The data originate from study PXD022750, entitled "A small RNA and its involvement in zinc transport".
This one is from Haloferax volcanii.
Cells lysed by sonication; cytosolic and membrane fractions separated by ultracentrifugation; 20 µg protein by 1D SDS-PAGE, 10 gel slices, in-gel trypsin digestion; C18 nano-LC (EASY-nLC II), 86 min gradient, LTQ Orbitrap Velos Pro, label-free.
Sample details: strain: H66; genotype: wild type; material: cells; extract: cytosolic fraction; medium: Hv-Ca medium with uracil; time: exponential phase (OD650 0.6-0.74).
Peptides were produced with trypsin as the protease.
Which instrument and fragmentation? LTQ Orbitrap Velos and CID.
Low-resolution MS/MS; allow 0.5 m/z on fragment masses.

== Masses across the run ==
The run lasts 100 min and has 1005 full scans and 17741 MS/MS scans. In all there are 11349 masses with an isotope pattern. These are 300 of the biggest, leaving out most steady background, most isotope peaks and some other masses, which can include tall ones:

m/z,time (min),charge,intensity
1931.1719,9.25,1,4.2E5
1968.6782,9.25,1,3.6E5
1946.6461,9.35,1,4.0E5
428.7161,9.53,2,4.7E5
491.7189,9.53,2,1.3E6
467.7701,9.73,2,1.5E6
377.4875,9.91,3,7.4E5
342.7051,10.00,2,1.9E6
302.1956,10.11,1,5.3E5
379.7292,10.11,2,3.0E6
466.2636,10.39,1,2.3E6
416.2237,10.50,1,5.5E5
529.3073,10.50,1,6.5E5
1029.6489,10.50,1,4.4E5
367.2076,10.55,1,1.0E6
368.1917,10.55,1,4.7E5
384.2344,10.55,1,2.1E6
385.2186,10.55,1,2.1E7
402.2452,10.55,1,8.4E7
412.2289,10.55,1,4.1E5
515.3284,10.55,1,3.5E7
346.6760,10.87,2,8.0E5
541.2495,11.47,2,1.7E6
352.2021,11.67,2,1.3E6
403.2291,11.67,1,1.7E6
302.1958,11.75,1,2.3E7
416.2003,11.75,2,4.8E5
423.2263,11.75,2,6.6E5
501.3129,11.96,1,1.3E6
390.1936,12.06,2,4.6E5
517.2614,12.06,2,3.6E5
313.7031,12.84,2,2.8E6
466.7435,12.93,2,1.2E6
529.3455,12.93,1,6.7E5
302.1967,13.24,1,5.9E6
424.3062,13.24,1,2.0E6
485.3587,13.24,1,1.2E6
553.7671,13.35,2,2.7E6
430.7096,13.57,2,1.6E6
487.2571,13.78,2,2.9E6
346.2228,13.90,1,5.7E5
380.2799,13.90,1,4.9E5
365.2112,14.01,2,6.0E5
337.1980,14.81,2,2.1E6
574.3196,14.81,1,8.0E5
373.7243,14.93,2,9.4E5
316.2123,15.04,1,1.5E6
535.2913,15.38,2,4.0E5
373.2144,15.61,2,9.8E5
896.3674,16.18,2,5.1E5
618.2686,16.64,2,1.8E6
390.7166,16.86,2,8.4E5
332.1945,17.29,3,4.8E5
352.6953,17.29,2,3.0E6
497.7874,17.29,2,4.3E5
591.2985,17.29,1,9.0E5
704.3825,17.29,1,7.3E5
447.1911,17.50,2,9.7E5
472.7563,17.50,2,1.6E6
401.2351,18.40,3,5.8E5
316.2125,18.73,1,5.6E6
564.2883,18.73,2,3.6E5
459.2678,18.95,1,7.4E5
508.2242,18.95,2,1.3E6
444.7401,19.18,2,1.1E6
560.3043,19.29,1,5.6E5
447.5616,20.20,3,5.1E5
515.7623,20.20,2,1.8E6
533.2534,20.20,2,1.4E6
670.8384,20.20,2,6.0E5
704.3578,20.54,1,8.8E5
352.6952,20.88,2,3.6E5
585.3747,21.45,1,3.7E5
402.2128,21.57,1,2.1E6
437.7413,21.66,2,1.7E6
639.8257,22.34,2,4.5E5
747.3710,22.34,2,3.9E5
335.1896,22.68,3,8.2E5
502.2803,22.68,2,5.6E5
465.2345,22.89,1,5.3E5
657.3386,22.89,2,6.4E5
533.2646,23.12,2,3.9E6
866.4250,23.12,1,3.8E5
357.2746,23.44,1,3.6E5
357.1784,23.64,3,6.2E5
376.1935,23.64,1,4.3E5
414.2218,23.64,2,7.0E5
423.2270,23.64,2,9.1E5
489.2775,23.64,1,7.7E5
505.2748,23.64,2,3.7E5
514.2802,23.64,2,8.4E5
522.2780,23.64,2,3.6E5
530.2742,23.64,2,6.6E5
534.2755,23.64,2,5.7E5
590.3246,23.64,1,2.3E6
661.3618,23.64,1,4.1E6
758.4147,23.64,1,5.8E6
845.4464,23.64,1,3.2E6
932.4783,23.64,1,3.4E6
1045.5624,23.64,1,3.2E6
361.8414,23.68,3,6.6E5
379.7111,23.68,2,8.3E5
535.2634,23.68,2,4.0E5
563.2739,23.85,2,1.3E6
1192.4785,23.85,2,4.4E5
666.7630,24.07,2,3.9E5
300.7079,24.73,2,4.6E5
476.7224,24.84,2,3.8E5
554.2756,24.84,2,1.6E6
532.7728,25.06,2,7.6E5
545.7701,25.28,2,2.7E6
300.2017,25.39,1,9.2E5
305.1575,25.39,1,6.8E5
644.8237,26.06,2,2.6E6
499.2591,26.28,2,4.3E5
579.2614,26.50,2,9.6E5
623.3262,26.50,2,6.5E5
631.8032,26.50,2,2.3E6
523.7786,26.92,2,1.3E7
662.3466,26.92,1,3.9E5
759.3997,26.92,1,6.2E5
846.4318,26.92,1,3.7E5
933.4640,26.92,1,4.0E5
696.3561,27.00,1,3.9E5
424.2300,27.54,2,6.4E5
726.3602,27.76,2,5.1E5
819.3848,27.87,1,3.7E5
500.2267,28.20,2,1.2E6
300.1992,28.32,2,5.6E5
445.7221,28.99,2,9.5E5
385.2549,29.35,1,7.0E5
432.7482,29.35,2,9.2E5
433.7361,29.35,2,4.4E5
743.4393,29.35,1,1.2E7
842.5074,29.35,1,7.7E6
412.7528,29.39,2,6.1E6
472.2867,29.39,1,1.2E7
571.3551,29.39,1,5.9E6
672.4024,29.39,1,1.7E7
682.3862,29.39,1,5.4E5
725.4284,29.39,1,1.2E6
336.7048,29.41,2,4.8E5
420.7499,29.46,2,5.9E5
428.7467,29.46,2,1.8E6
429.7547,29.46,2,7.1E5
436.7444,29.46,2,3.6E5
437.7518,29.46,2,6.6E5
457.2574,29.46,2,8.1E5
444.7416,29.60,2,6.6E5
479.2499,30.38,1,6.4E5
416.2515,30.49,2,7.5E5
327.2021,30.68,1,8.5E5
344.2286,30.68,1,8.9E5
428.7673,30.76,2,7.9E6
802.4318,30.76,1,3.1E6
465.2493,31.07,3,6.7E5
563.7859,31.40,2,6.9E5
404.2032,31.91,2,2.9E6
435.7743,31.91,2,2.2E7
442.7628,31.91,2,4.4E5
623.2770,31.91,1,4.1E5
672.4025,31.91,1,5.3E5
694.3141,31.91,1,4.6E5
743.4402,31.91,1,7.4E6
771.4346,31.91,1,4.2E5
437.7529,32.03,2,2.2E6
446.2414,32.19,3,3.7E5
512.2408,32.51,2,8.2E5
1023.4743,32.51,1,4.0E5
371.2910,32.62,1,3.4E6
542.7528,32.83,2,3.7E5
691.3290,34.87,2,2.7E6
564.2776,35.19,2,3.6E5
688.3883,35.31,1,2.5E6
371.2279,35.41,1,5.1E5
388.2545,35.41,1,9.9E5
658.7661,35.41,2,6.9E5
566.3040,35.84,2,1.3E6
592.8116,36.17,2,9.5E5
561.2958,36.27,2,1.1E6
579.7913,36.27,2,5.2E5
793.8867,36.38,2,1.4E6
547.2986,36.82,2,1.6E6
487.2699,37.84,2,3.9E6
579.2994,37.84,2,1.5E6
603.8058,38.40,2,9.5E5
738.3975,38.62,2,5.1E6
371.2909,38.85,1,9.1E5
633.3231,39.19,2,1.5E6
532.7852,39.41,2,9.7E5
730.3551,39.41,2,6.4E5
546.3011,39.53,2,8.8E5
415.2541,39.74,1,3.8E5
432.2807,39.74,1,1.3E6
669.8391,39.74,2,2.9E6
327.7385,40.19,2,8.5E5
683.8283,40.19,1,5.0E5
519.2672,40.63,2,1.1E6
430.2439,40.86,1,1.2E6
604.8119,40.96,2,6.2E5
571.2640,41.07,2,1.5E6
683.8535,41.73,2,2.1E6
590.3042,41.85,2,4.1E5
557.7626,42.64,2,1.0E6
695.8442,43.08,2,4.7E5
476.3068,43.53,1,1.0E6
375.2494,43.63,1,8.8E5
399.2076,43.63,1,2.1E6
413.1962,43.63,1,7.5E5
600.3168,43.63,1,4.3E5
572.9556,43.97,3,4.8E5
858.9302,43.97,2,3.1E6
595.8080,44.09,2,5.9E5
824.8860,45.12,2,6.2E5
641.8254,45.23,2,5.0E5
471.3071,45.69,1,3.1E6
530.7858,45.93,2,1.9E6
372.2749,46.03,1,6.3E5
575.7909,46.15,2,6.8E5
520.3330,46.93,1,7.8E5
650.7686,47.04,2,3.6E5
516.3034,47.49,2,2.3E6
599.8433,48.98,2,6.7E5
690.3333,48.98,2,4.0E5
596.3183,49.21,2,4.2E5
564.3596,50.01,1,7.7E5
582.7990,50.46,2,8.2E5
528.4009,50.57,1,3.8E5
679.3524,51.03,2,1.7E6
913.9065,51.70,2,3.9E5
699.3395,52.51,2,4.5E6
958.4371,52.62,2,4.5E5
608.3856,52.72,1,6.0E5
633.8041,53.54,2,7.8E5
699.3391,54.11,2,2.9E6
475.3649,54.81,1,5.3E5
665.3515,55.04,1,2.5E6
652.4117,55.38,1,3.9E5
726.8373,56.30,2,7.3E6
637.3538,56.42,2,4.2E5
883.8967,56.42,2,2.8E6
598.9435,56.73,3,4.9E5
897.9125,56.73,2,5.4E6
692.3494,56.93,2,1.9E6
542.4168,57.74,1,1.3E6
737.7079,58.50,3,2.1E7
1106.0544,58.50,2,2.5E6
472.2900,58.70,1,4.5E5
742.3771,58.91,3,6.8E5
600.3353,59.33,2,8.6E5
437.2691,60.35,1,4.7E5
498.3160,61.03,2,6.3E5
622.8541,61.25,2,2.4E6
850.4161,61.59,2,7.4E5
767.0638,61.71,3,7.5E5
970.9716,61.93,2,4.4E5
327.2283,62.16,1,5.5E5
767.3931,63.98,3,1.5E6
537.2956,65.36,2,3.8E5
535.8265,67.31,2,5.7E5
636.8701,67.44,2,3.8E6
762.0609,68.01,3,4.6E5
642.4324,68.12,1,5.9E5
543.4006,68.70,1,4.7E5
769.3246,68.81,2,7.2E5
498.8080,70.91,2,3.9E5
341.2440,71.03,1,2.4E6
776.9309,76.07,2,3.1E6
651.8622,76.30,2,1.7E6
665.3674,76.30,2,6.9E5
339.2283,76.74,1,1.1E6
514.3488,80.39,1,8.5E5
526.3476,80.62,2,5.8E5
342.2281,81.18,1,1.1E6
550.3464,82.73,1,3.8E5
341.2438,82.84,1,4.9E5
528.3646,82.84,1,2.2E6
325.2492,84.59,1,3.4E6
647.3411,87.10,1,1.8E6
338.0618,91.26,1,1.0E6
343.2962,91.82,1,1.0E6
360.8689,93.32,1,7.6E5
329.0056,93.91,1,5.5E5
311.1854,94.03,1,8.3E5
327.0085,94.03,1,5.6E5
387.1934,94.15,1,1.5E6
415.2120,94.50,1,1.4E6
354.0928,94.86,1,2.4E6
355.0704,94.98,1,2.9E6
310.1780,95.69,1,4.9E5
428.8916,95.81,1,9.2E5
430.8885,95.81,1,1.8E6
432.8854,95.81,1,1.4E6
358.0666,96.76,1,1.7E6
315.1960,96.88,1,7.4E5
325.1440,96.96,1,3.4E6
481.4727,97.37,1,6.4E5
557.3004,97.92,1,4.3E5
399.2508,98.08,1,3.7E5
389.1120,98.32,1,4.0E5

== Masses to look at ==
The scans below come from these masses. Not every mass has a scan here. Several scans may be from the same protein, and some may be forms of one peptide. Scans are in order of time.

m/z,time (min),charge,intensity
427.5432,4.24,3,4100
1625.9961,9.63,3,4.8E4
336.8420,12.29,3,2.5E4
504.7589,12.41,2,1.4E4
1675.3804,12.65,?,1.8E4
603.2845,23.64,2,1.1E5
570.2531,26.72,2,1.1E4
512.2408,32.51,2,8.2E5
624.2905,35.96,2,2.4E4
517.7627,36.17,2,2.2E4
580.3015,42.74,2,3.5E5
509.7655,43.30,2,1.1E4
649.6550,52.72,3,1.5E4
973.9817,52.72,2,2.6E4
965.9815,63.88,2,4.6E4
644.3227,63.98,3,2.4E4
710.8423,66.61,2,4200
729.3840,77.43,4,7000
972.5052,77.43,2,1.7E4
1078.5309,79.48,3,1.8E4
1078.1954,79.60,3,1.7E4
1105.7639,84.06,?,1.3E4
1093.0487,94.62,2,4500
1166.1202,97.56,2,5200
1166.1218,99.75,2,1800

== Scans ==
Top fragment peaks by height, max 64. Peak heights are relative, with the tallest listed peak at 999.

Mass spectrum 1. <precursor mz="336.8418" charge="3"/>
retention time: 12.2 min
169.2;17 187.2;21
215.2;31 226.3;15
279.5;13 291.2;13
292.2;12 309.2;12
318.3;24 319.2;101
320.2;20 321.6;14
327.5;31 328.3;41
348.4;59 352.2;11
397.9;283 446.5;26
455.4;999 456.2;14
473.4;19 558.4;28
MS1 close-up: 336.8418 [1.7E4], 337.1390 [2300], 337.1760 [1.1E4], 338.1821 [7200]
Labelled peaks: 187.2 = a2, 215.2 = b2, 348.4 = y6++, 397.9 = y7++, 455.4 = y8++, 558.4 = y5
Assignment: VDVHAENPK - almost certain, 98%
Source protein: Acyl-CoA thioesterase (JK351_09265, A0A8T5D032)

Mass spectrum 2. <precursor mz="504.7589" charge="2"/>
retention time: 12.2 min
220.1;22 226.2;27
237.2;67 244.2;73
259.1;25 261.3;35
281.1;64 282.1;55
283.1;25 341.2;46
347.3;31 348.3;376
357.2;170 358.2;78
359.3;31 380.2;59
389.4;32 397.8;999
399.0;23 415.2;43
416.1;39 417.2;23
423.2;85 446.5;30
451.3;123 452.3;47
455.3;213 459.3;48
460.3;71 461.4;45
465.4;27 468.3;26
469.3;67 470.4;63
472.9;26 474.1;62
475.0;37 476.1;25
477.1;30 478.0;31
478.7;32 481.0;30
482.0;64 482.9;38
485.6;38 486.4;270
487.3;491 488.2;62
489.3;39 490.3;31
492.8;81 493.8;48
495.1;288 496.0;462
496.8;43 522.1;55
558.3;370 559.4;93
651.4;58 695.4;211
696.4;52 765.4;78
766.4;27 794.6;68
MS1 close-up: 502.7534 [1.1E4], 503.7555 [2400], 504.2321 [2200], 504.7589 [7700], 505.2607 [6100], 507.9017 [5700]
The same neutral mass as scan 1, at another charge and at about the same time. The peaks in common include scan 1's y5, y6++, y7++ and y8++.
Labelled peaks: 244.2 = y2, 341.2 = y3-NH3, 348.3 = y6++, 358.2 = y3, 397.8 = y7++, 451.3 = b4, 452.3 = b4 iso1, 455.3 = y8++, 469.3 = y4-H2O, 487.3 = y4, 488.2 = y4 iso1, 496.0 = precursor-H2O++, 558.3 = y5, 559.4 = y5 iso1, 651.4 = b6, 695.4 = y6, 696.4 = y6 iso1, 765.4 = b7, 766.4 = b7 iso1, 794.6 = y7
Assignment: VDVHAENPK - almost certain, 99%
Source protein: Acyl-CoA thioesterase (JK351_09265, A0A8T5D032)

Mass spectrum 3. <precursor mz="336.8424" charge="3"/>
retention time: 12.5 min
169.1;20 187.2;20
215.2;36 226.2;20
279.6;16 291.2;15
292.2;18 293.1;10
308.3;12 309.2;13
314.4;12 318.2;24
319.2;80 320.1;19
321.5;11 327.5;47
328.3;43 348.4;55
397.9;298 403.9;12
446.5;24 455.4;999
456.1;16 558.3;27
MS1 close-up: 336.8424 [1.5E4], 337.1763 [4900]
Same precursor as scan 1 and at about the same time. Shared peaks include scan 1's b2, y5, y6++, y7++ and y8++.
Labelled peaks: 215.2 = b2, 348.4 = y6++, 397.9 = y7++, 446.5 = y8-H2O++, 455.4 = y8++, 558.3 = y5
Assignment: VDVHAENPK - almost certain, 98%
Source protein: Acyl-CoA thioesterase (JK351_09265, A0A8T5D032)

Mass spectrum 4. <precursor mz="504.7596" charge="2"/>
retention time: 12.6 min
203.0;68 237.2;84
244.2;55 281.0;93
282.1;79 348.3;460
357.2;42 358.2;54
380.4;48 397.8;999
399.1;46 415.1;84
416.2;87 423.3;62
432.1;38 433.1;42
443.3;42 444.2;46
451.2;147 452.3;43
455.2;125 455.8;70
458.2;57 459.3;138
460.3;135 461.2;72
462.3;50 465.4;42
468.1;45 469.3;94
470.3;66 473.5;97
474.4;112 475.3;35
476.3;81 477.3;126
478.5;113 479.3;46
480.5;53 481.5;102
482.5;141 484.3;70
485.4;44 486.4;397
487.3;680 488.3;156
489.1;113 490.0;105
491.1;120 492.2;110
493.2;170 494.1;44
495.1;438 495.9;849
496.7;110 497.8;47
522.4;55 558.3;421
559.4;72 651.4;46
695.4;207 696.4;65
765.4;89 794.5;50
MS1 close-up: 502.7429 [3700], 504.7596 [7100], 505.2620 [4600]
Same neutral mass as scan 3, in a different charge state and at about the same time. The peaks in common include scan 3's y5, y6++, y7++ and y8++.
Labelled peaks: 348.3 = y6++, 358.2 = y3, 397.8 = y7++, 451.2 = b4, 452.3 = b4 iso1, 455.2 = y8++, 469.3 = y4-H2O, 487.3 = y4, 488.3 = y4 iso1, 495.9 = precursor-H2O++, 522.4 = b5, 558.3 = y5, 559.4 = y5 iso1, 651.4 = b6, 695.4 = y6, 696.4 = y6 iso1, 765.4 = b7, 794.5 = y7
Assignment: VDVHAENPK - almost certain, 99%
Source protein: Acyl-CoA thioesterase (JK351_09265, A0A8T5D032)

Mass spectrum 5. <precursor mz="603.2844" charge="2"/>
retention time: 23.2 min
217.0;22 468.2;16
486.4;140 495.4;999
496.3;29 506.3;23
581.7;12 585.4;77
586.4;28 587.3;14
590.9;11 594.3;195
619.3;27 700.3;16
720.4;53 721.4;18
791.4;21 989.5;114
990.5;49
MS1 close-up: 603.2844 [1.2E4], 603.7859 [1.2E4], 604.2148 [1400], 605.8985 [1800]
Labelled peaks: 217.0 = b2, 468.2 = b5-H2O, 486.4 = b5 or y9-H2O++, 495.4 = y9++, 506.3 = y4, 587.3 = b6, 594.3 = precursor-H2O++, 619.3 = y5, 700.3 = b7, 720.4 = y6, 721.4 = y6 iso1, 791.4 = y7, 989.5 = y9, 990.5 = y9 iso1
Assignment: SEPTATLDESR - almost certain, 99%
Source protein: Acyl-CoA thioesterase (JK351_09265, A0A8T5D032)

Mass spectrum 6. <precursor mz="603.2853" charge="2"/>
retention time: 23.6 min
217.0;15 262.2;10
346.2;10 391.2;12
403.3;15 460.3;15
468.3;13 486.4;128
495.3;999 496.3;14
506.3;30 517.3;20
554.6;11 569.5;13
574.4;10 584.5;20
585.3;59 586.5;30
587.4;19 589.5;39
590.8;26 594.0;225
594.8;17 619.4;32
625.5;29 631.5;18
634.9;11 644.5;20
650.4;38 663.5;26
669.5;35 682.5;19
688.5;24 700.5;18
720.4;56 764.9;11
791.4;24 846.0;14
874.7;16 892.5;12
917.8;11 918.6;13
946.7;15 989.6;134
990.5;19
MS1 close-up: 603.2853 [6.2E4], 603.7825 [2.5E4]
The same precursor as scan 5 and at about the same time. Recurring here: that scan's y4, y5, y6, y7, y9 and y9++.
Labelled peaks: 486.4 = b5, 495.3 = y9++, 506.3 = y4, 594.0 = precursor-H2O++, 619.4 = y5, 720.4 = y6, 791.4 = y7, 989.6 = y9, 990.5 = y9 iso1
Assignment: SEPTATLDESR - almost certain, 99%
Source protein: Acyl-CoA thioesterase (JK351_09265, A0A8T5D032)

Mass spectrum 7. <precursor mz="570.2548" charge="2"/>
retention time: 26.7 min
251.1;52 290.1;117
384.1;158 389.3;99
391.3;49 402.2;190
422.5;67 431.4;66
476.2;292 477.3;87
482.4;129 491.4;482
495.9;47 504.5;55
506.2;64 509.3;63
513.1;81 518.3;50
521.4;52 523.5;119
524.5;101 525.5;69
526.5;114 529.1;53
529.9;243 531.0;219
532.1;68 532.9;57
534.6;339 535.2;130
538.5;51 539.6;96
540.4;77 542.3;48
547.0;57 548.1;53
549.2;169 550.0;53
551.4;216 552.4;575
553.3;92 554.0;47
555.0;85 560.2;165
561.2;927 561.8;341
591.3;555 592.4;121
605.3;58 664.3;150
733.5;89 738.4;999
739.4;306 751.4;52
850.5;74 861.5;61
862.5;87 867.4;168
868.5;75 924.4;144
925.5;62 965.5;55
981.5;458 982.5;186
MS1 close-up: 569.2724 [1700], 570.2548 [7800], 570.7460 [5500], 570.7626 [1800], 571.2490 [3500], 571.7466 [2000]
Labelled peaks: 290.1 = y2, 384.1 = b5-H2O, 389.3 = y3, 402.2 = b5, 476.2 = y4, 477.3 = y4 iso1, 482.4 = y9-H2O++, 491.4 = y9++, 534.6 = y10++, 549.2 = b6, 550.0 = b6 iso1, 561.2 = precursor-H2O++, 591.3 = y5, 592.4 = y5 iso1, 664.3 = b7, 738.4 = y6, 739.4 = y6 iso1, 751.4 = b8, 867.4 = y7, 868.5 = y7 iso1, 924.4 = y8, 925.5 = y8 iso1, 965.5 = b10, 981.5 = y9, 982.5 = y9 iso1
Assignment: ASGGEFDSVDR - highly likely, 90%
Source protein: Large ribosomal subunit protein eL19 (rpl19e, A0A558FWF3)

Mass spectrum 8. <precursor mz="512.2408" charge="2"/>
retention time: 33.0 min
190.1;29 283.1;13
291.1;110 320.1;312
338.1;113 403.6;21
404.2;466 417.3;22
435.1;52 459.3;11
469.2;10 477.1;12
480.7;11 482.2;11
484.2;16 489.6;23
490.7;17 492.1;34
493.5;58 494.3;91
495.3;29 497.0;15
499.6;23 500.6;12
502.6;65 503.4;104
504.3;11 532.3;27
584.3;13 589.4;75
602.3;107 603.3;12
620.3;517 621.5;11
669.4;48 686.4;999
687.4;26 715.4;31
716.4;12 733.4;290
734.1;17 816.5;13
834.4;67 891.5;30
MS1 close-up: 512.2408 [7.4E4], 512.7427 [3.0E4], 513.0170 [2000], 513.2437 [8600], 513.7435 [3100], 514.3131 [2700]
Labelled peaks: no assignments
Assignment: none found

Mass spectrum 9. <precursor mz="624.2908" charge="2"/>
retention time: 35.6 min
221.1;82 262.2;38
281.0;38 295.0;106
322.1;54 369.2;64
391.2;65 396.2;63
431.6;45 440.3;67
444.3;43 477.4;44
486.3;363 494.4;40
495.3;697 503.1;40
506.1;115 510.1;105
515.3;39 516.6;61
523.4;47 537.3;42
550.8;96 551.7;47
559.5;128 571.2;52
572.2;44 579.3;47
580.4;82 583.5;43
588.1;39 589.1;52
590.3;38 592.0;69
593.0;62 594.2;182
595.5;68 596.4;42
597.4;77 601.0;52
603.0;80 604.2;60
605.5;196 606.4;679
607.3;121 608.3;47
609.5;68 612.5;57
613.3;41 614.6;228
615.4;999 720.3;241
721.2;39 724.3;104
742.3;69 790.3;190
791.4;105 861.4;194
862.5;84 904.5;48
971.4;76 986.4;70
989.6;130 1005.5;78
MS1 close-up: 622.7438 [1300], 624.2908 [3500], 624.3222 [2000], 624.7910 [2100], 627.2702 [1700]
Relative to scan 6, the neutral mass is about 42.01 Da heavier. Shared peaks include that scan's y4, y6, y9 and y9++.
Labelled peaks: 262.2 = y2, 391.2 = y3, 486.3 = y9-H2O++, 495.3 = y9++, 506.1 = y4, 510.1 = b5-H2O, 550.8 = y10-H2O++, 615.4 = precursor-H2O++, 720.3 = y6, 721.2 = y6 iso1, 724.3 = b7-H2O, 742.3 = b7, 971.4 = y9-H2O, 986.4 = b9, 989.6 = y9
Assignment: (ac)-SEPTATLDESR - almost certain, 98%
Source protein: Acyl-CoA thioesterase (JK351_09265, A0A8T5D032)

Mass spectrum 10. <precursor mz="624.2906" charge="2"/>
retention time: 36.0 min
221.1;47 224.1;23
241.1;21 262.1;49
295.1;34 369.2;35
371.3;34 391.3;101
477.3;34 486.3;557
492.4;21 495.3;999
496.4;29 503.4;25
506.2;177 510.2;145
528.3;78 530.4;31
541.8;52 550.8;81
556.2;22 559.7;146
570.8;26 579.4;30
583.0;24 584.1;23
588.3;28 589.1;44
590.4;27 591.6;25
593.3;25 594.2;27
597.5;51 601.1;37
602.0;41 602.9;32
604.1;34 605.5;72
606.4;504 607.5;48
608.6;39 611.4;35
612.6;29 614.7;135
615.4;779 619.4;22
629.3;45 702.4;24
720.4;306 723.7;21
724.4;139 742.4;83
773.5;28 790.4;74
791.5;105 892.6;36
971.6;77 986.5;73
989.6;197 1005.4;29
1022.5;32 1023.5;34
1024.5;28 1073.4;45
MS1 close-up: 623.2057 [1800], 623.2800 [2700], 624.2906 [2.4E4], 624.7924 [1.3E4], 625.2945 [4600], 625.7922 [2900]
Same precursor as scan 9 and at about the same time. The peaks in common include scan 9's b7, b9, y3, y4, y6, y9 and y9++.
Labelled peaks: 241.1 = b2-H2O, 391.3 = y3, 486.3 = y9-H2O++, 495.3 = y9++, 506.2 = y4, 510.2 = b5-H2O, 528.3 = b5, 550.8 = y10-H2O++, 559.7 = y10++, 611.4 = b6-H2O, 615.4 = precursor-H2O++, 619.4 = y5, 629.3 = b6, 702.4 = y6-H2O, 720.4 = y6, 724.4 = b7-H2O, 742.4 = b7, 773.5 = y7-H2O, 791.5 = y7, 892.6 = y8, 971.6 = y9-H2O, 986.5 = b9, 989.6 = y9
Assignment: (ac)-SEPTATLDESR - almost certain, 99%
Source protein: Acyl-CoA thioesterase (JK351_09265, A0A8T5D032)

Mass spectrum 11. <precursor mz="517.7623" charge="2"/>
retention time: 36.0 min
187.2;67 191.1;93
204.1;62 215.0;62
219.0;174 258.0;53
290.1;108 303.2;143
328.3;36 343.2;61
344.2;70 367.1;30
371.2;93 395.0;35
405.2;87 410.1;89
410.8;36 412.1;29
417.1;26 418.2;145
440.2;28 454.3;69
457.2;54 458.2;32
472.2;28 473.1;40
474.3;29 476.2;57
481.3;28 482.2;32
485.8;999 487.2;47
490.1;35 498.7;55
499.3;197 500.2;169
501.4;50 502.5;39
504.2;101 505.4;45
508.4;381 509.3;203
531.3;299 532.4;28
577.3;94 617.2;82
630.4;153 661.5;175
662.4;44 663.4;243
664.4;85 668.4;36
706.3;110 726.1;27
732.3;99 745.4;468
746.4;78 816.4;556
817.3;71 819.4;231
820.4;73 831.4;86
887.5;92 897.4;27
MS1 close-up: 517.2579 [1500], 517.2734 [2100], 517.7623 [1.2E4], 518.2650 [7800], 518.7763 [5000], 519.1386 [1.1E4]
Labelled peaks: 187.2 = y2-NH3, 191.1 = a2, 204.1 = y2, 219.0 = b2, 290.1 = b3, 303.2 = y3, 405.2 = b4, 418.2 = y4, 476.2 = a5, 504.2 = b5, 505.4 = b5 iso1, 508.4 = precursor-H2O++, 531.3 = y5, 532.4 = y5 iso1, 617.2 = b6, 630.4 = y6, 732.3 = b7, 745.4 = y7, 746.4 = y7 iso1, 816.4 = y8, 817.3 = y8 iso1, 831.4 = b8, 887.5 = y9
Assignment: M(ox)AADVLDVGK - almost certain, 99%
Source protein: Large ribosomal subunit protein eL19 (rpl19e, A0A558FWF3)

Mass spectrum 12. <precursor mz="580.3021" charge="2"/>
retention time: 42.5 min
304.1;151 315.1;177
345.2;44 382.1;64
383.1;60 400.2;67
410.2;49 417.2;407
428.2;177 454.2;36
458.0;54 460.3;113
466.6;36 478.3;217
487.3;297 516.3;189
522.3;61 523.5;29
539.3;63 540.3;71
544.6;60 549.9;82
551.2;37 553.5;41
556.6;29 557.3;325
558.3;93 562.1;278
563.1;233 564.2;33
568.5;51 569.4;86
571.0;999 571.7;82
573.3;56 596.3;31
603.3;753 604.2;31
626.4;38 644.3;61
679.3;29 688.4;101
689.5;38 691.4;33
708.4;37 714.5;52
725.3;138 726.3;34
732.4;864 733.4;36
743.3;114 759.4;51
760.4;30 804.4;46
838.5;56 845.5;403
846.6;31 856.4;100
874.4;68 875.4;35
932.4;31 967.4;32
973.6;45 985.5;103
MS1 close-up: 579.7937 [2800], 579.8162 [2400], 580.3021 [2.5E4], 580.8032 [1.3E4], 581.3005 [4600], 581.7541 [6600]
Labelled peaks: 304.1 = y2, 315.1 = b3, 410.2 = b4-H2O, 417.2 = y3, 428.2 = b4, 478.3 = y8-H2O++, 487.3 = y8++, 516.3 = y4, 539.3 = b5-H2O, 540.3 = b5-NH3, 557.3 = b5, 558.3 = b5 iso1, 571.0 = precursor-H2O++, 603.3 = y5, 604.2 = y5 iso1, 626.4 = b6-H2O, 644.3 = b6, 725.3 = b7-H2O, 732.4 = y6, 733.4 = y6 iso1, 743.3 = b7, 838.5 = b8-H2O, 845.5 = y7, 846.6 = y7 iso1, 856.4 = b8, 967.4 = b9-H2O, 973.6 = y8, 985.5 = b9
Assignment: ADQLESVIER - almost certain, 99%
Source protein: Acyl-CoA thioesterase (JK351_09265, A0A8T5D032)

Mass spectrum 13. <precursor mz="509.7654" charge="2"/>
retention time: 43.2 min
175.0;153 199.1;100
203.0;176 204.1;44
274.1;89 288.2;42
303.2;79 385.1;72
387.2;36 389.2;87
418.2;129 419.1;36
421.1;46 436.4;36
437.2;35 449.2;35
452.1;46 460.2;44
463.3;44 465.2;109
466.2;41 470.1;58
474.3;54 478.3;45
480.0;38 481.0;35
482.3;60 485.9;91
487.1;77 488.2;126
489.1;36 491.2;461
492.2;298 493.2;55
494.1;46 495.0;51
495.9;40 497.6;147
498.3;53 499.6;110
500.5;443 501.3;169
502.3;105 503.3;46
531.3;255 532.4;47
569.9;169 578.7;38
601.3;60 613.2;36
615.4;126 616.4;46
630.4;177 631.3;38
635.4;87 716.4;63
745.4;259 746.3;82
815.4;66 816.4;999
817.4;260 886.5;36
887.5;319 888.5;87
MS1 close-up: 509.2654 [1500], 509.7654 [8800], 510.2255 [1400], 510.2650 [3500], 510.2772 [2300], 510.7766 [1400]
Compared with scan 11, the neutral mass is about 15.99 Da lighter. The peaks in common include scan 11's y2, y3, y4, y5, y6, y7, y8 and y9. Moved by the same mass: that scan's b2 to 203.0, b3 to 274.1, b4 to 389.2, b5 to 488.2, b6 to 601.3.
Labelled peaks: 175.0 = a2, 203.0 = b2, 204.1 = y2, 274.1 = b3, 303.2 = y3, 389.2 = b4, 418.2 = y4, 419.1 = y4 iso1, 460.2 = a5, 470.1 = b5-H2O, 488.2 = b5, 489.1 = b5 iso1, 500.5 = precursor-H2O++, 531.3 = y5, 532.4 = y5 iso1, 601.3 = b6, 613.2 = y6-NH3, 630.4 = y6, 631.3 = y6 iso1, 716.4 = b7, 745.4 = y7, 746.3 = y7 iso1, 815.4 = b8, 816.4 = y8, 817.4 = y8 iso1, 887.5 = y9, 888.5 = y9 iso1
Assignment: MAADVLDVGK - almost certain, 99%
Source protein: Large ribosomal subunit protein eL19 (rpl19e, A0A558FWF3)

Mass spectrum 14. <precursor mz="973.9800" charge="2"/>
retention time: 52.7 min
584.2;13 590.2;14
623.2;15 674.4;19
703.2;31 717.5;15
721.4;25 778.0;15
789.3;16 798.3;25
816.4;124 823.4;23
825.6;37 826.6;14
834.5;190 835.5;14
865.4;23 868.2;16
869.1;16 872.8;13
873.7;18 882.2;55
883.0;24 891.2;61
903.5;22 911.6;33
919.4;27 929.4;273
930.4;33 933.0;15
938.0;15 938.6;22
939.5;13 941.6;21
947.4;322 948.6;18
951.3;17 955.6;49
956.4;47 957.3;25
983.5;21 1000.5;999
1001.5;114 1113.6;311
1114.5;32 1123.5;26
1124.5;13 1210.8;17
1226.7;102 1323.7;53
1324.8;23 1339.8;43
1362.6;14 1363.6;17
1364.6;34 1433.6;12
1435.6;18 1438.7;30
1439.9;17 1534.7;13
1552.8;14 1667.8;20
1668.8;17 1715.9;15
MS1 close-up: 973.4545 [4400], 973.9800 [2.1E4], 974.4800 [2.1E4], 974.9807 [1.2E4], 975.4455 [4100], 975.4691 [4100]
Labelled peaks: 674.4 = y6, 703.2 = b6-H2O, 721.4 = b6, 816.4 = b7-H2O, 834.5 = b7, 835.5 = b7 iso1, 903.5 = y8, 919.4 = a8, 929.4 = b8-H2O, 930.4 = b8-H2O iso1, 947.4 = b8, 948.6 = b8 iso1, 983.5 = y9-NH3, 1000.5 = y9, 1001.5 = y9 iso1, 1113.6 = y10, 1114.5 = y10 iso1, 1226.7 = y11, 1339.8 = y12, 1715.9 = b15
Assignment: TEM(ox)TELLLPNDTNNLGR - almost certain, 99%
Source protein: Acyl-CoA thioesterase (JK351_09265, A0A8T5D032)

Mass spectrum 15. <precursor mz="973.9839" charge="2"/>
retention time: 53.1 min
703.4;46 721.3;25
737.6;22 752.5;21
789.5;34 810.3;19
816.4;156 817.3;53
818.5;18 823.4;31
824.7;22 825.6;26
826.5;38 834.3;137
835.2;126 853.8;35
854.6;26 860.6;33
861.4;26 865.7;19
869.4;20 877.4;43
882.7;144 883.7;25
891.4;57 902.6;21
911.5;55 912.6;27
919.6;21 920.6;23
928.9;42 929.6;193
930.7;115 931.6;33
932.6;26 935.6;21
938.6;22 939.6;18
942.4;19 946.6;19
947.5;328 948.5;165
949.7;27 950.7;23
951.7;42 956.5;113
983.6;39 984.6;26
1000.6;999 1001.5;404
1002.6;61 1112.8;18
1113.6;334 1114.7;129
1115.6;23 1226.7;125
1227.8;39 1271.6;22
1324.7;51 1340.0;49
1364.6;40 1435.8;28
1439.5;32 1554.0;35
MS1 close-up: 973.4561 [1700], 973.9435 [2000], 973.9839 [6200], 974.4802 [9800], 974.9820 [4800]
The same precursor as scan 14 and at about the same time. Recurring here: scan 14's b6, b7, b8, y9, y10 and y11.
Labelled peaks: 703.4 = b6-H2O, 721.3 = b6, 789.5 = y7, 816.4 = b7-H2O, 817.3 = b7-H2O iso1, 834.3 = b7, 919.6 = a8, 929.6 = b8-H2O, 930.7 = b8-H2O iso1, 947.5 = b8, 948.5 = b8 iso1, 983.6 = y9-NH3, 984.6 = y9-NH3 iso1, 1000.6 = y9, 1001.5 = y9 iso1, 1113.6 = y10, 1114.7 = y10 iso1, 1226.7 = y11, 1227.8 = y11 iso1
Assignment: TEM(ox)TELLLPNDTNNLGR - highly likely, 90%
Source protein: Acyl-CoA thioesterase (JK351_09265, A0A8T5D032)

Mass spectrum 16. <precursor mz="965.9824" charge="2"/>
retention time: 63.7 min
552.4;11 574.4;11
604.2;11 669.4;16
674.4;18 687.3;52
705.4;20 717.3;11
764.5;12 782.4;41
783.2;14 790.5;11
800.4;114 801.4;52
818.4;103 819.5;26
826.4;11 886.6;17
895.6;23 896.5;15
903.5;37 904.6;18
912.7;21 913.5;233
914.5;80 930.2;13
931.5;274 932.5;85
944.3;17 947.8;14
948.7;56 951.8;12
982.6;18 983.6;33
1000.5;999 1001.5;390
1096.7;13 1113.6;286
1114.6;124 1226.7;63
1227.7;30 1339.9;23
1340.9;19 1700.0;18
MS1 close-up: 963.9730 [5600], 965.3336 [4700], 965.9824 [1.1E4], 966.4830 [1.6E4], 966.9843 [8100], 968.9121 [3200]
Compared with scan 14, this peptide measures about 16.00 Da lighter. Shared peaks include scan 14's y6, y9, y10, y11 and y12. Shifted by that mass: scan 14's b6 to 705.4, b7 to 818.4, b8 to 931.5.
Labelled peaks: 674.4 = y6, 687.3 = b6-H2O, 705.4 = b6, 800.4 = b7-H2O, 818.4 = b7, 819.5 = b7 iso1, 913.5 = b8-H2O, 914.5 = b8-H2O iso1, 931.5 = b8, 932.5 = b8 iso1, 983.6 = y9-NH3, 1000.5 = y9, 1001.5 = y9 iso1, 1113.6 = y10, 1114.6 = y10 iso1, 1226.7 = y11, 1227.7 = y11 iso1, 1339.9 = y12, 1340.9 = y12 iso1
Assignment: TEMTELLLPNDTNNLGR - highly likely, 90%
Source protein: Acyl-CoA thioesterase (JK351_09265, A0A8T5D032)

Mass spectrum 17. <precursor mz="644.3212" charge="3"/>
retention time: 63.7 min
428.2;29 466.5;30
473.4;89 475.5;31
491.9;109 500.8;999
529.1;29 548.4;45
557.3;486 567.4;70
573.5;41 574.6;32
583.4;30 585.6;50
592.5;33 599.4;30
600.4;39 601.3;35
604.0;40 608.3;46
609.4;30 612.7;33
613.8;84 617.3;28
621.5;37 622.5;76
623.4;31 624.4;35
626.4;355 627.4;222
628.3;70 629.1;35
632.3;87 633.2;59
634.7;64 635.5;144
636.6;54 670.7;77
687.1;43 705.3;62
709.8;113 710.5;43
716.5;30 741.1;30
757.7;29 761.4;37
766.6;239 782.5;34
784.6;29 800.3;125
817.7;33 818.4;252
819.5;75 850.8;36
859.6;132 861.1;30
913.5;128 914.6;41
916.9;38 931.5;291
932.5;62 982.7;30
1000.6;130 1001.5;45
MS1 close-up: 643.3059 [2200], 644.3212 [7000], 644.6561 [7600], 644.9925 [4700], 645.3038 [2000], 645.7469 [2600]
The same neutral mass as scan 16, at another charge and at about the same time. The peaks in common include that scan's b6, b7, b8 and y9.
Labelled peaks: 491.9 = y9-H2O++, 500.8 = y9++, 557.3 = y10++, 613.8 = y11++, 705.3 = b6, 800.3 = b7-H2O, 818.4 = b7, 819.5 = b7 iso1, 913.5 = b8-H2O, 914.6 = b8-H2O iso1, 931.5 = b8, 932.5 = b8 iso1, 1000.6 = y9, 1001.5 = y9 iso1
Assignment: TEMTELLLPNDTNNLGR - highly likely, 90%
Source protein: Acyl-CoA thioesterase (JK351_09265, A0A8T5D032)

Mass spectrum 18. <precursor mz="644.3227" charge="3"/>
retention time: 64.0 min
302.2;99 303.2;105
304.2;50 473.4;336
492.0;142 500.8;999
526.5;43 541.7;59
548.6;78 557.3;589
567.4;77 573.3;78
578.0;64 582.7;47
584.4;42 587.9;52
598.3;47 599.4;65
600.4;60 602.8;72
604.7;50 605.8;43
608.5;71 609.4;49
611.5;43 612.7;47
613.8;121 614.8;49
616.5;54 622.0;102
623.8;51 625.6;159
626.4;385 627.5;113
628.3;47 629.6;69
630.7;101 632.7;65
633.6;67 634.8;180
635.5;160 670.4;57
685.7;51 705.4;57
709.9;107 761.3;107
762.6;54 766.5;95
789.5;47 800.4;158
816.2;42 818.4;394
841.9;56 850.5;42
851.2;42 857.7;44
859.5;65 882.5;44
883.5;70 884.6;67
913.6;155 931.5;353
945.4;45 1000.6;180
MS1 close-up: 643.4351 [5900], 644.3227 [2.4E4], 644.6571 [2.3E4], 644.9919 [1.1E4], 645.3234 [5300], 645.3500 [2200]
Same neutral mass as scan 16, in a different charge state and at about the same time. Shared peaks include that scan's b6, b7, b8 and y9.
Labelled peaks: 492.0 = y9-H2O++, 500.8 = y9++, 557.3 = y10++, 573.3 = y5, 613.8 = y11++, 670.4 = y12++, 705.4 = b6, 789.5 = y7, 800.4 = b7-H2O, 818.4 = b7, 931.5 = b8, 1000.6 = y9
Assignment: TEMTELLLPNDTNNLGR - highly likely, 90%
Source protein: Acyl-CoA thioesterase (JK351_09265, A0A8T5D032)

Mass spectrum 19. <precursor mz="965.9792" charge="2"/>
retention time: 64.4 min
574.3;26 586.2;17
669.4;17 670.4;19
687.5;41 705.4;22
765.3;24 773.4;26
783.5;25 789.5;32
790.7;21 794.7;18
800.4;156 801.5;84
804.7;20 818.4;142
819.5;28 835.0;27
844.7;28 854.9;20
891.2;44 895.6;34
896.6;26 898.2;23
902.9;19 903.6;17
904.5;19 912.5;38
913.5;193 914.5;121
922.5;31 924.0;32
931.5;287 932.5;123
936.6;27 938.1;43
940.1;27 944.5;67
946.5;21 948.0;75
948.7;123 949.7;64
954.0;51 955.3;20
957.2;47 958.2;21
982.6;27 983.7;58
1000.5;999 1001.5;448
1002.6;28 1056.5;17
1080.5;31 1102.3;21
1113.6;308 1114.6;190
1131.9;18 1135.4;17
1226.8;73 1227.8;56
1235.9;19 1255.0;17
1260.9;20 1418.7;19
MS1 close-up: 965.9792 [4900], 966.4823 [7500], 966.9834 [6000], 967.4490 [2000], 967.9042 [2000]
Same neutral mass as scan 17, at another charge. Shared peaks include that scan's b6, b7, b8 and y9.
Labelled peaks: 574.3 = b5-H2O, 705.4 = b6, 789.5 = y7, 800.4 = b7-H2O, 801.5 = b7-H2O iso1, 818.4 = b7, 819.5 = b7 iso1, 913.5 = b8-H2O, 914.5 = b8-H2O iso1, 931.5 = b8, 932.5 = b8 iso1, 1000.5 = y9, 1001.5 = y9 iso1, 1113.6 = y10, 1114.6 = y10 iso1, 1226.8 = y11, 1227.8 = y11 iso1
Assignment: TEMTELLLPNDTNNLGR - highly likely, 90%
Source protein: Acyl-CoA thioesterase (JK351_09265, A0A8T5D032)

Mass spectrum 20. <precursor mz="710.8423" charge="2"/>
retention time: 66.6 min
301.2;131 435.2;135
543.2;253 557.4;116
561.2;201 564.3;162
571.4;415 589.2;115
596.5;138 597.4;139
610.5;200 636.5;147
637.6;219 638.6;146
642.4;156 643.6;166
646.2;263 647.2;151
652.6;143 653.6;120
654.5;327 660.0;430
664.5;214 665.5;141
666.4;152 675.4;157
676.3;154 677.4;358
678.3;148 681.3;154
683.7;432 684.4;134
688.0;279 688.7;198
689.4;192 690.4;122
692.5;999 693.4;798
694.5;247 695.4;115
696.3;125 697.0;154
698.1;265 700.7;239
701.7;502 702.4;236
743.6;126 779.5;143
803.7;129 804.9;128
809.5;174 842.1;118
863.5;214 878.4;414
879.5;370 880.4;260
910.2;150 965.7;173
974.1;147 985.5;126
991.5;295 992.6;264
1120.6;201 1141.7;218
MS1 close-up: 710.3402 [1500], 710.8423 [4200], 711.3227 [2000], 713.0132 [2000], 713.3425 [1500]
Labelled peaks: 435.2 = y3, 557.4 = b5, 564.3 = y4, 571.4 = b10++, 677.4 = y5, 678.3 = y5 iso1, 701.7 = precursor-H2O++, 743.6 = b7, 863.5 = y7, 985.5 = b9, 1141.7 = b10
Assignment: ADQLESVIERME via the M+1 peak - almost certain, 98%
Source protein: Acyl-CoA thioesterase (JK351_09265, A0A8T5D032)

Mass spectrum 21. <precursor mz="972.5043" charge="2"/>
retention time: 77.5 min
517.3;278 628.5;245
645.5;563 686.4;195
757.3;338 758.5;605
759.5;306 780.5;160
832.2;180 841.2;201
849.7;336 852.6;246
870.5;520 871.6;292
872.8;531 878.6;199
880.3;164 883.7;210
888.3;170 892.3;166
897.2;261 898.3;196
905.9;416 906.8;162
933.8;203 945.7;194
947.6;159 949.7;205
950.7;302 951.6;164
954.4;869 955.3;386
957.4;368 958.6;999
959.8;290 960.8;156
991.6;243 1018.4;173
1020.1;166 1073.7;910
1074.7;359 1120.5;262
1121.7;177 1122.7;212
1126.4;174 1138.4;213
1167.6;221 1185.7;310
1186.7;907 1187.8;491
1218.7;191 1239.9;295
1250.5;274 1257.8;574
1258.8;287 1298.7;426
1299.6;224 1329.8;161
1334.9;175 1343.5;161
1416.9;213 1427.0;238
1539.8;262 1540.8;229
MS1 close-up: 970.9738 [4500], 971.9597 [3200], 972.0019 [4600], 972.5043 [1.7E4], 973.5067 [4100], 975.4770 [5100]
Labelled peaks: 517.3 = y4, 645.5 = y5, 686.4 = b7, 757.3 = b8, 758.5 = y6, 759.5 = y6 iso1, 852.6 = b9-H2O, 870.5 = b9, 871.6 = y7, 958.6 = y8, 959.8 = y8 iso1, 1073.7 = y9, 1074.7 = y9 iso1, 1167.6 = b12-H2O, 1185.7 = b12, 1186.7 = y10, 1187.8 = y10 iso1, 1257.8 = y11, 1258.8 = y11 iso1, 1298.7 = b13, 1299.6 = b13 iso1, 1539.8 = b15, 1540.8 = b15 iso1
Assignment: GVDLDDAALDSLIQLQEK via the M+1 peak - almost certain, 99%
Source protein: Phenylalanine--tRNA ligase beta subunit (pheT, A0A6C0UMC1)

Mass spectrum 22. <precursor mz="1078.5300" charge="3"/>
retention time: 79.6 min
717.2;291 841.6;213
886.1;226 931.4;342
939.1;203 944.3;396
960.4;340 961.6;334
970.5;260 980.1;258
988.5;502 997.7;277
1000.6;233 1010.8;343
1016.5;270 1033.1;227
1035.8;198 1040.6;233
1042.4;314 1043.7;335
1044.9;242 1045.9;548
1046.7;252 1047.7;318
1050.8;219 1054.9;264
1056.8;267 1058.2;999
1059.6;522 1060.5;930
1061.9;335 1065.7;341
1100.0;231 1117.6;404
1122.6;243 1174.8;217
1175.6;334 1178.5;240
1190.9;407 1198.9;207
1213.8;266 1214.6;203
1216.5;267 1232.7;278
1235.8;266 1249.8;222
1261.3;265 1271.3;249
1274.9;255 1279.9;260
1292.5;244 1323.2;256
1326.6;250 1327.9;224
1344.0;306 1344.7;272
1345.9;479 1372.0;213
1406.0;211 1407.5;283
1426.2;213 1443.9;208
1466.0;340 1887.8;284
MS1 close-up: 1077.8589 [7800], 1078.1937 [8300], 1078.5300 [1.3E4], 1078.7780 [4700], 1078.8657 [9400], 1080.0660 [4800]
Labelled peaks: 717.2 = y6, 886.1 = b17-H2O++, 931.4 = y8, 944.3 = y17++ or b18++, 970.5 = y9-H2O, 988.5 = y9, 1000.6 = y18++, 1058.2 = b20++, 1117.6 = y10, 1122.6 = b21++, 1216.5 = y11, 1232.7 = b12, 1326.6 = y12-H2O, 1345.9 = b13, 1443.9 = y13, 1887.8 = b18
Assignment: LAGTNAEEGM(ox)EILNTDLVQVEGTLEDAVQR via the M+2 peak - highly likely, 90%
Source protein: Succinate--CoA ligase [ADP-forming] subunit beta (sucC, A0A558G2T8)

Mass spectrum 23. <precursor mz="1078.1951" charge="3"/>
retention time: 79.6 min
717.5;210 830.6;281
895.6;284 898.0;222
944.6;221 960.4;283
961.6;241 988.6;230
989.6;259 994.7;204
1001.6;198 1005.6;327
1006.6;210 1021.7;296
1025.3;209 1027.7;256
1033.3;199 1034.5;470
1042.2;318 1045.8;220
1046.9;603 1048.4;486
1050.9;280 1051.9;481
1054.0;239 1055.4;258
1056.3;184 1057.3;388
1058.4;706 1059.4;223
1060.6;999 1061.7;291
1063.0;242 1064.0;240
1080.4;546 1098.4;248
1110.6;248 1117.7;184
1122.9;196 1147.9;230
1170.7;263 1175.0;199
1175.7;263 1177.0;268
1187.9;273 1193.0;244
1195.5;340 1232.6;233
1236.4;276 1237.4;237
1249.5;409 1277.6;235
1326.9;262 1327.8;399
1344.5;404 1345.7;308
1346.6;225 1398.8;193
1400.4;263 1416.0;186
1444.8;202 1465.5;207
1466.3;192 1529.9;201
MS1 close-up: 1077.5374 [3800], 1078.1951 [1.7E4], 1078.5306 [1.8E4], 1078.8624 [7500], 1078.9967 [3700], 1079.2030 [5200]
Labelled peaks: 717.5 = y6, 830.6 = y7, 988.6 = y9, 1057.3 = y19++, 1058.4 = b20++, 1117.7 = y10, 1122.9 = b21++, 1195.5 = y21++, 1232.6 = b12, 1344.5 = y12, 1416.0 = b27++, 1465.5 = b28++
Assignment: LAGTNAEEGM(ox)EILNTDLVQVEGTLEDAVQR via the M+1 peak - about even, 55%; else LAGTNAEEGM(ox)EILN(deam)TDLVQVEGTLEDAVQR - less likely, 20%
Source protein: Succinate--CoA ligase [ADP-forming] subunit beta (sucC, A0A558G2T8), if the peptide is right

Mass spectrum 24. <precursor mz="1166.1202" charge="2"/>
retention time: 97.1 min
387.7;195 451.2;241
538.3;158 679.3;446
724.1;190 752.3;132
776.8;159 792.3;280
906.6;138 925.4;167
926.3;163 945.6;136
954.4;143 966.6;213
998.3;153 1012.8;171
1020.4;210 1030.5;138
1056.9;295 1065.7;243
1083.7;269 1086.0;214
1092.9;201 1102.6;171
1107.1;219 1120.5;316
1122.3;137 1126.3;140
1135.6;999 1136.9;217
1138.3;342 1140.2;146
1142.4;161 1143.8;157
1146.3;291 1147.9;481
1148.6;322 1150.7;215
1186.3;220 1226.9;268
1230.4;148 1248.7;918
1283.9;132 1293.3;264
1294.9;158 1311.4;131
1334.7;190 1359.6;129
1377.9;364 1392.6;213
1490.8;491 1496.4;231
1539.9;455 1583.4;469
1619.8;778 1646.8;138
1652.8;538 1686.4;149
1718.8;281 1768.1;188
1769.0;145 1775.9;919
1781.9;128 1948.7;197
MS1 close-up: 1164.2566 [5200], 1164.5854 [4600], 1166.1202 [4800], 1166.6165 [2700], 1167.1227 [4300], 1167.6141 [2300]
Labelled peaks: 451.2 = y3, 538.3 = b5-H2O, 679.3 = y5, 792.3 = y6, 954.4 = b9, 1020.4 = y8, 1065.7 = b10-H2O, 1083.7 = b10, 1135.6 = y9, 1248.7 = y10, 1359.6 = y11-H2O, 1377.9 = y11, 1490.8 = y12, 1539.9 = b14, 1619.8 = y13, 1652.8 = b15, 1718.8 = y14, 1768.1 = b16, 1769.0 = b16 iso1, 1775.9 = y15
Assignment: IETVLGVELELDEVIDLFER - almost certain, 99%
Source protein: Phenylalanine--tRNA ligase beta subunit (pheT, A0A6C0UMC1)

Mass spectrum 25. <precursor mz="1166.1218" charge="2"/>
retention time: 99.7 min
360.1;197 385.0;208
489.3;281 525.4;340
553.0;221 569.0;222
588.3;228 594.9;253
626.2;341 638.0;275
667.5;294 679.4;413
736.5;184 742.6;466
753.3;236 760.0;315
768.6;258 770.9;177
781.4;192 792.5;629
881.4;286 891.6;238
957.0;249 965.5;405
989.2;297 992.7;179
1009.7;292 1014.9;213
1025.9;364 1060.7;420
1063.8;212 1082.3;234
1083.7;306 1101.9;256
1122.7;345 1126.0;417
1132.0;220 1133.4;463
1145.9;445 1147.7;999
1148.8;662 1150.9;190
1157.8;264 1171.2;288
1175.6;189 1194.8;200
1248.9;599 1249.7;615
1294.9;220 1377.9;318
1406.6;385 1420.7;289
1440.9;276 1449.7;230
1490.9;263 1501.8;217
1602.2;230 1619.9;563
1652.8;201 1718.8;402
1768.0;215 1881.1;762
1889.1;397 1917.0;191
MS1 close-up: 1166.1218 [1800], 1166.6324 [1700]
Same precursor as scan 24, but 3 min later. Shared peaks include that scan's b16, y5, y6, y10, y11, y12, y13 and y14.
Labelled peaks: 679.4 = y5, 792.5 = y6, 891.6 = y7, 1083.7 = b10, 1248.9 = y10, 1377.9 = y11, 1440.9 = b13, 1490.9 = y12, 1619.9 = y13, 1718.8 = y14, 1768.0 = b16, 1881.1 = b17, 1889.1 = y16
Assignment: IETVLGVELELDEVIDLFER - almost certain, 98%
Source protein: Phenylalanine--tRNA ligase beta subunit (pheT, A0A6C0UMC1)

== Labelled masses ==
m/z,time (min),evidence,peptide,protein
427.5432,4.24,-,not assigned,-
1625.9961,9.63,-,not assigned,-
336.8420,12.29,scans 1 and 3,VDVHAENPK,Acyl-CoA thioesterase (A0A8T5D032)
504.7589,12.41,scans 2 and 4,VDVHAENPK,Acyl-CoA thioesterase (A0A8T5D032)
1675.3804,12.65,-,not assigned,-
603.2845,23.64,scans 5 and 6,SEPTATLDESR,Acyl-CoA thioesterase (A0A8T5D032)
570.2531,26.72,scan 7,ASGGEFDSVDR,rpl19e
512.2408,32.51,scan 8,not assigned,-
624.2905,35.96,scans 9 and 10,(ac)-SEPTATLDESR,Acyl-CoA thioesterase (A0A8T5D032)
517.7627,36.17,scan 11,M(ox)AADVLDVGK,rpl19e
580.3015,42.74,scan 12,ADQLESVIER,Acyl-CoA thioesterase (A0A8T5D032)
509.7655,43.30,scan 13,MAADVLDVGK,rpl19e
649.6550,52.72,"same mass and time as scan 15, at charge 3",TEM(ox)TELLLPNDTNNLGR,Acyl-CoA thioesterase (A0A8T5D032)
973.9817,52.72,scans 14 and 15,TEM(ox)TELLLPNDTNNLGR,Acyl-CoA thioesterase (A0A8T5D032)
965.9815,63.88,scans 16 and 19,TEMTELLLPNDTNNLGR,Acyl-CoA thioesterase (A0A8T5D032)
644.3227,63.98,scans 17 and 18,TEMTELLLPNDTNNLGR,Acyl-CoA thioesterase (A0A8T5D032)
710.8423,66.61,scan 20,ADQLESVIERME via the M+1 peak,Acyl-CoA thioesterase (A0A8T5D032)
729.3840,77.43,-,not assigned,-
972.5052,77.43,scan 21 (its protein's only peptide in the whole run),GVDLDDAALDSLIQLQEK via the M+1 peak,pheT (rests on one peptide)
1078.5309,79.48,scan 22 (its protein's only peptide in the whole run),LAGTNAEEGM(ox)EILNTDLVQVEGTLEDAVQR via the M+2 peak,sucC (rests on one peptide)
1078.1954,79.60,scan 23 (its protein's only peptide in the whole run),LAGTNAEEGM(ox)EILNTDLVQVEGTLEDAVQR via the M+1 peak (uncertain),"sucC, if the peptide is right (rests on one peptide)"
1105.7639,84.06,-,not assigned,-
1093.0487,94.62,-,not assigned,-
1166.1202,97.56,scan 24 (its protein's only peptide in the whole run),IETVLGVELELDEVIDLFER,pheT (rests on one peptide)
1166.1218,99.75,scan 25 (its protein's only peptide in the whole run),IETVLGVELELDEVIDLFER,pheT (rests on one peptide)

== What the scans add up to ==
- Scans 1, 2, 3, 4, 5, 6, 9, 10, 12, 14, 15, 16, 17, 18, 19 and 20: 5 peptides of Acyl-CoA thioesterase (JK351_09265, A0A8T5D032). These scans cover residues 2-29, 93-101 and 149-160 of its 160 residues.
- Scans 7, 11 and 13: 2 peptides of Large ribosomal subunit protein eL19 (rpl19e, A0A558FWF3). These scans cover residues 10-19 and 127-137 of its 151 residues.
- Scans 21, 24 and 25: 2 peptides of Phenylalanine--tRNA ligase beta subunit (pheT, A0A6C0UMC1). These scans cover residues 108-125 and 296-315 of its 570 residues.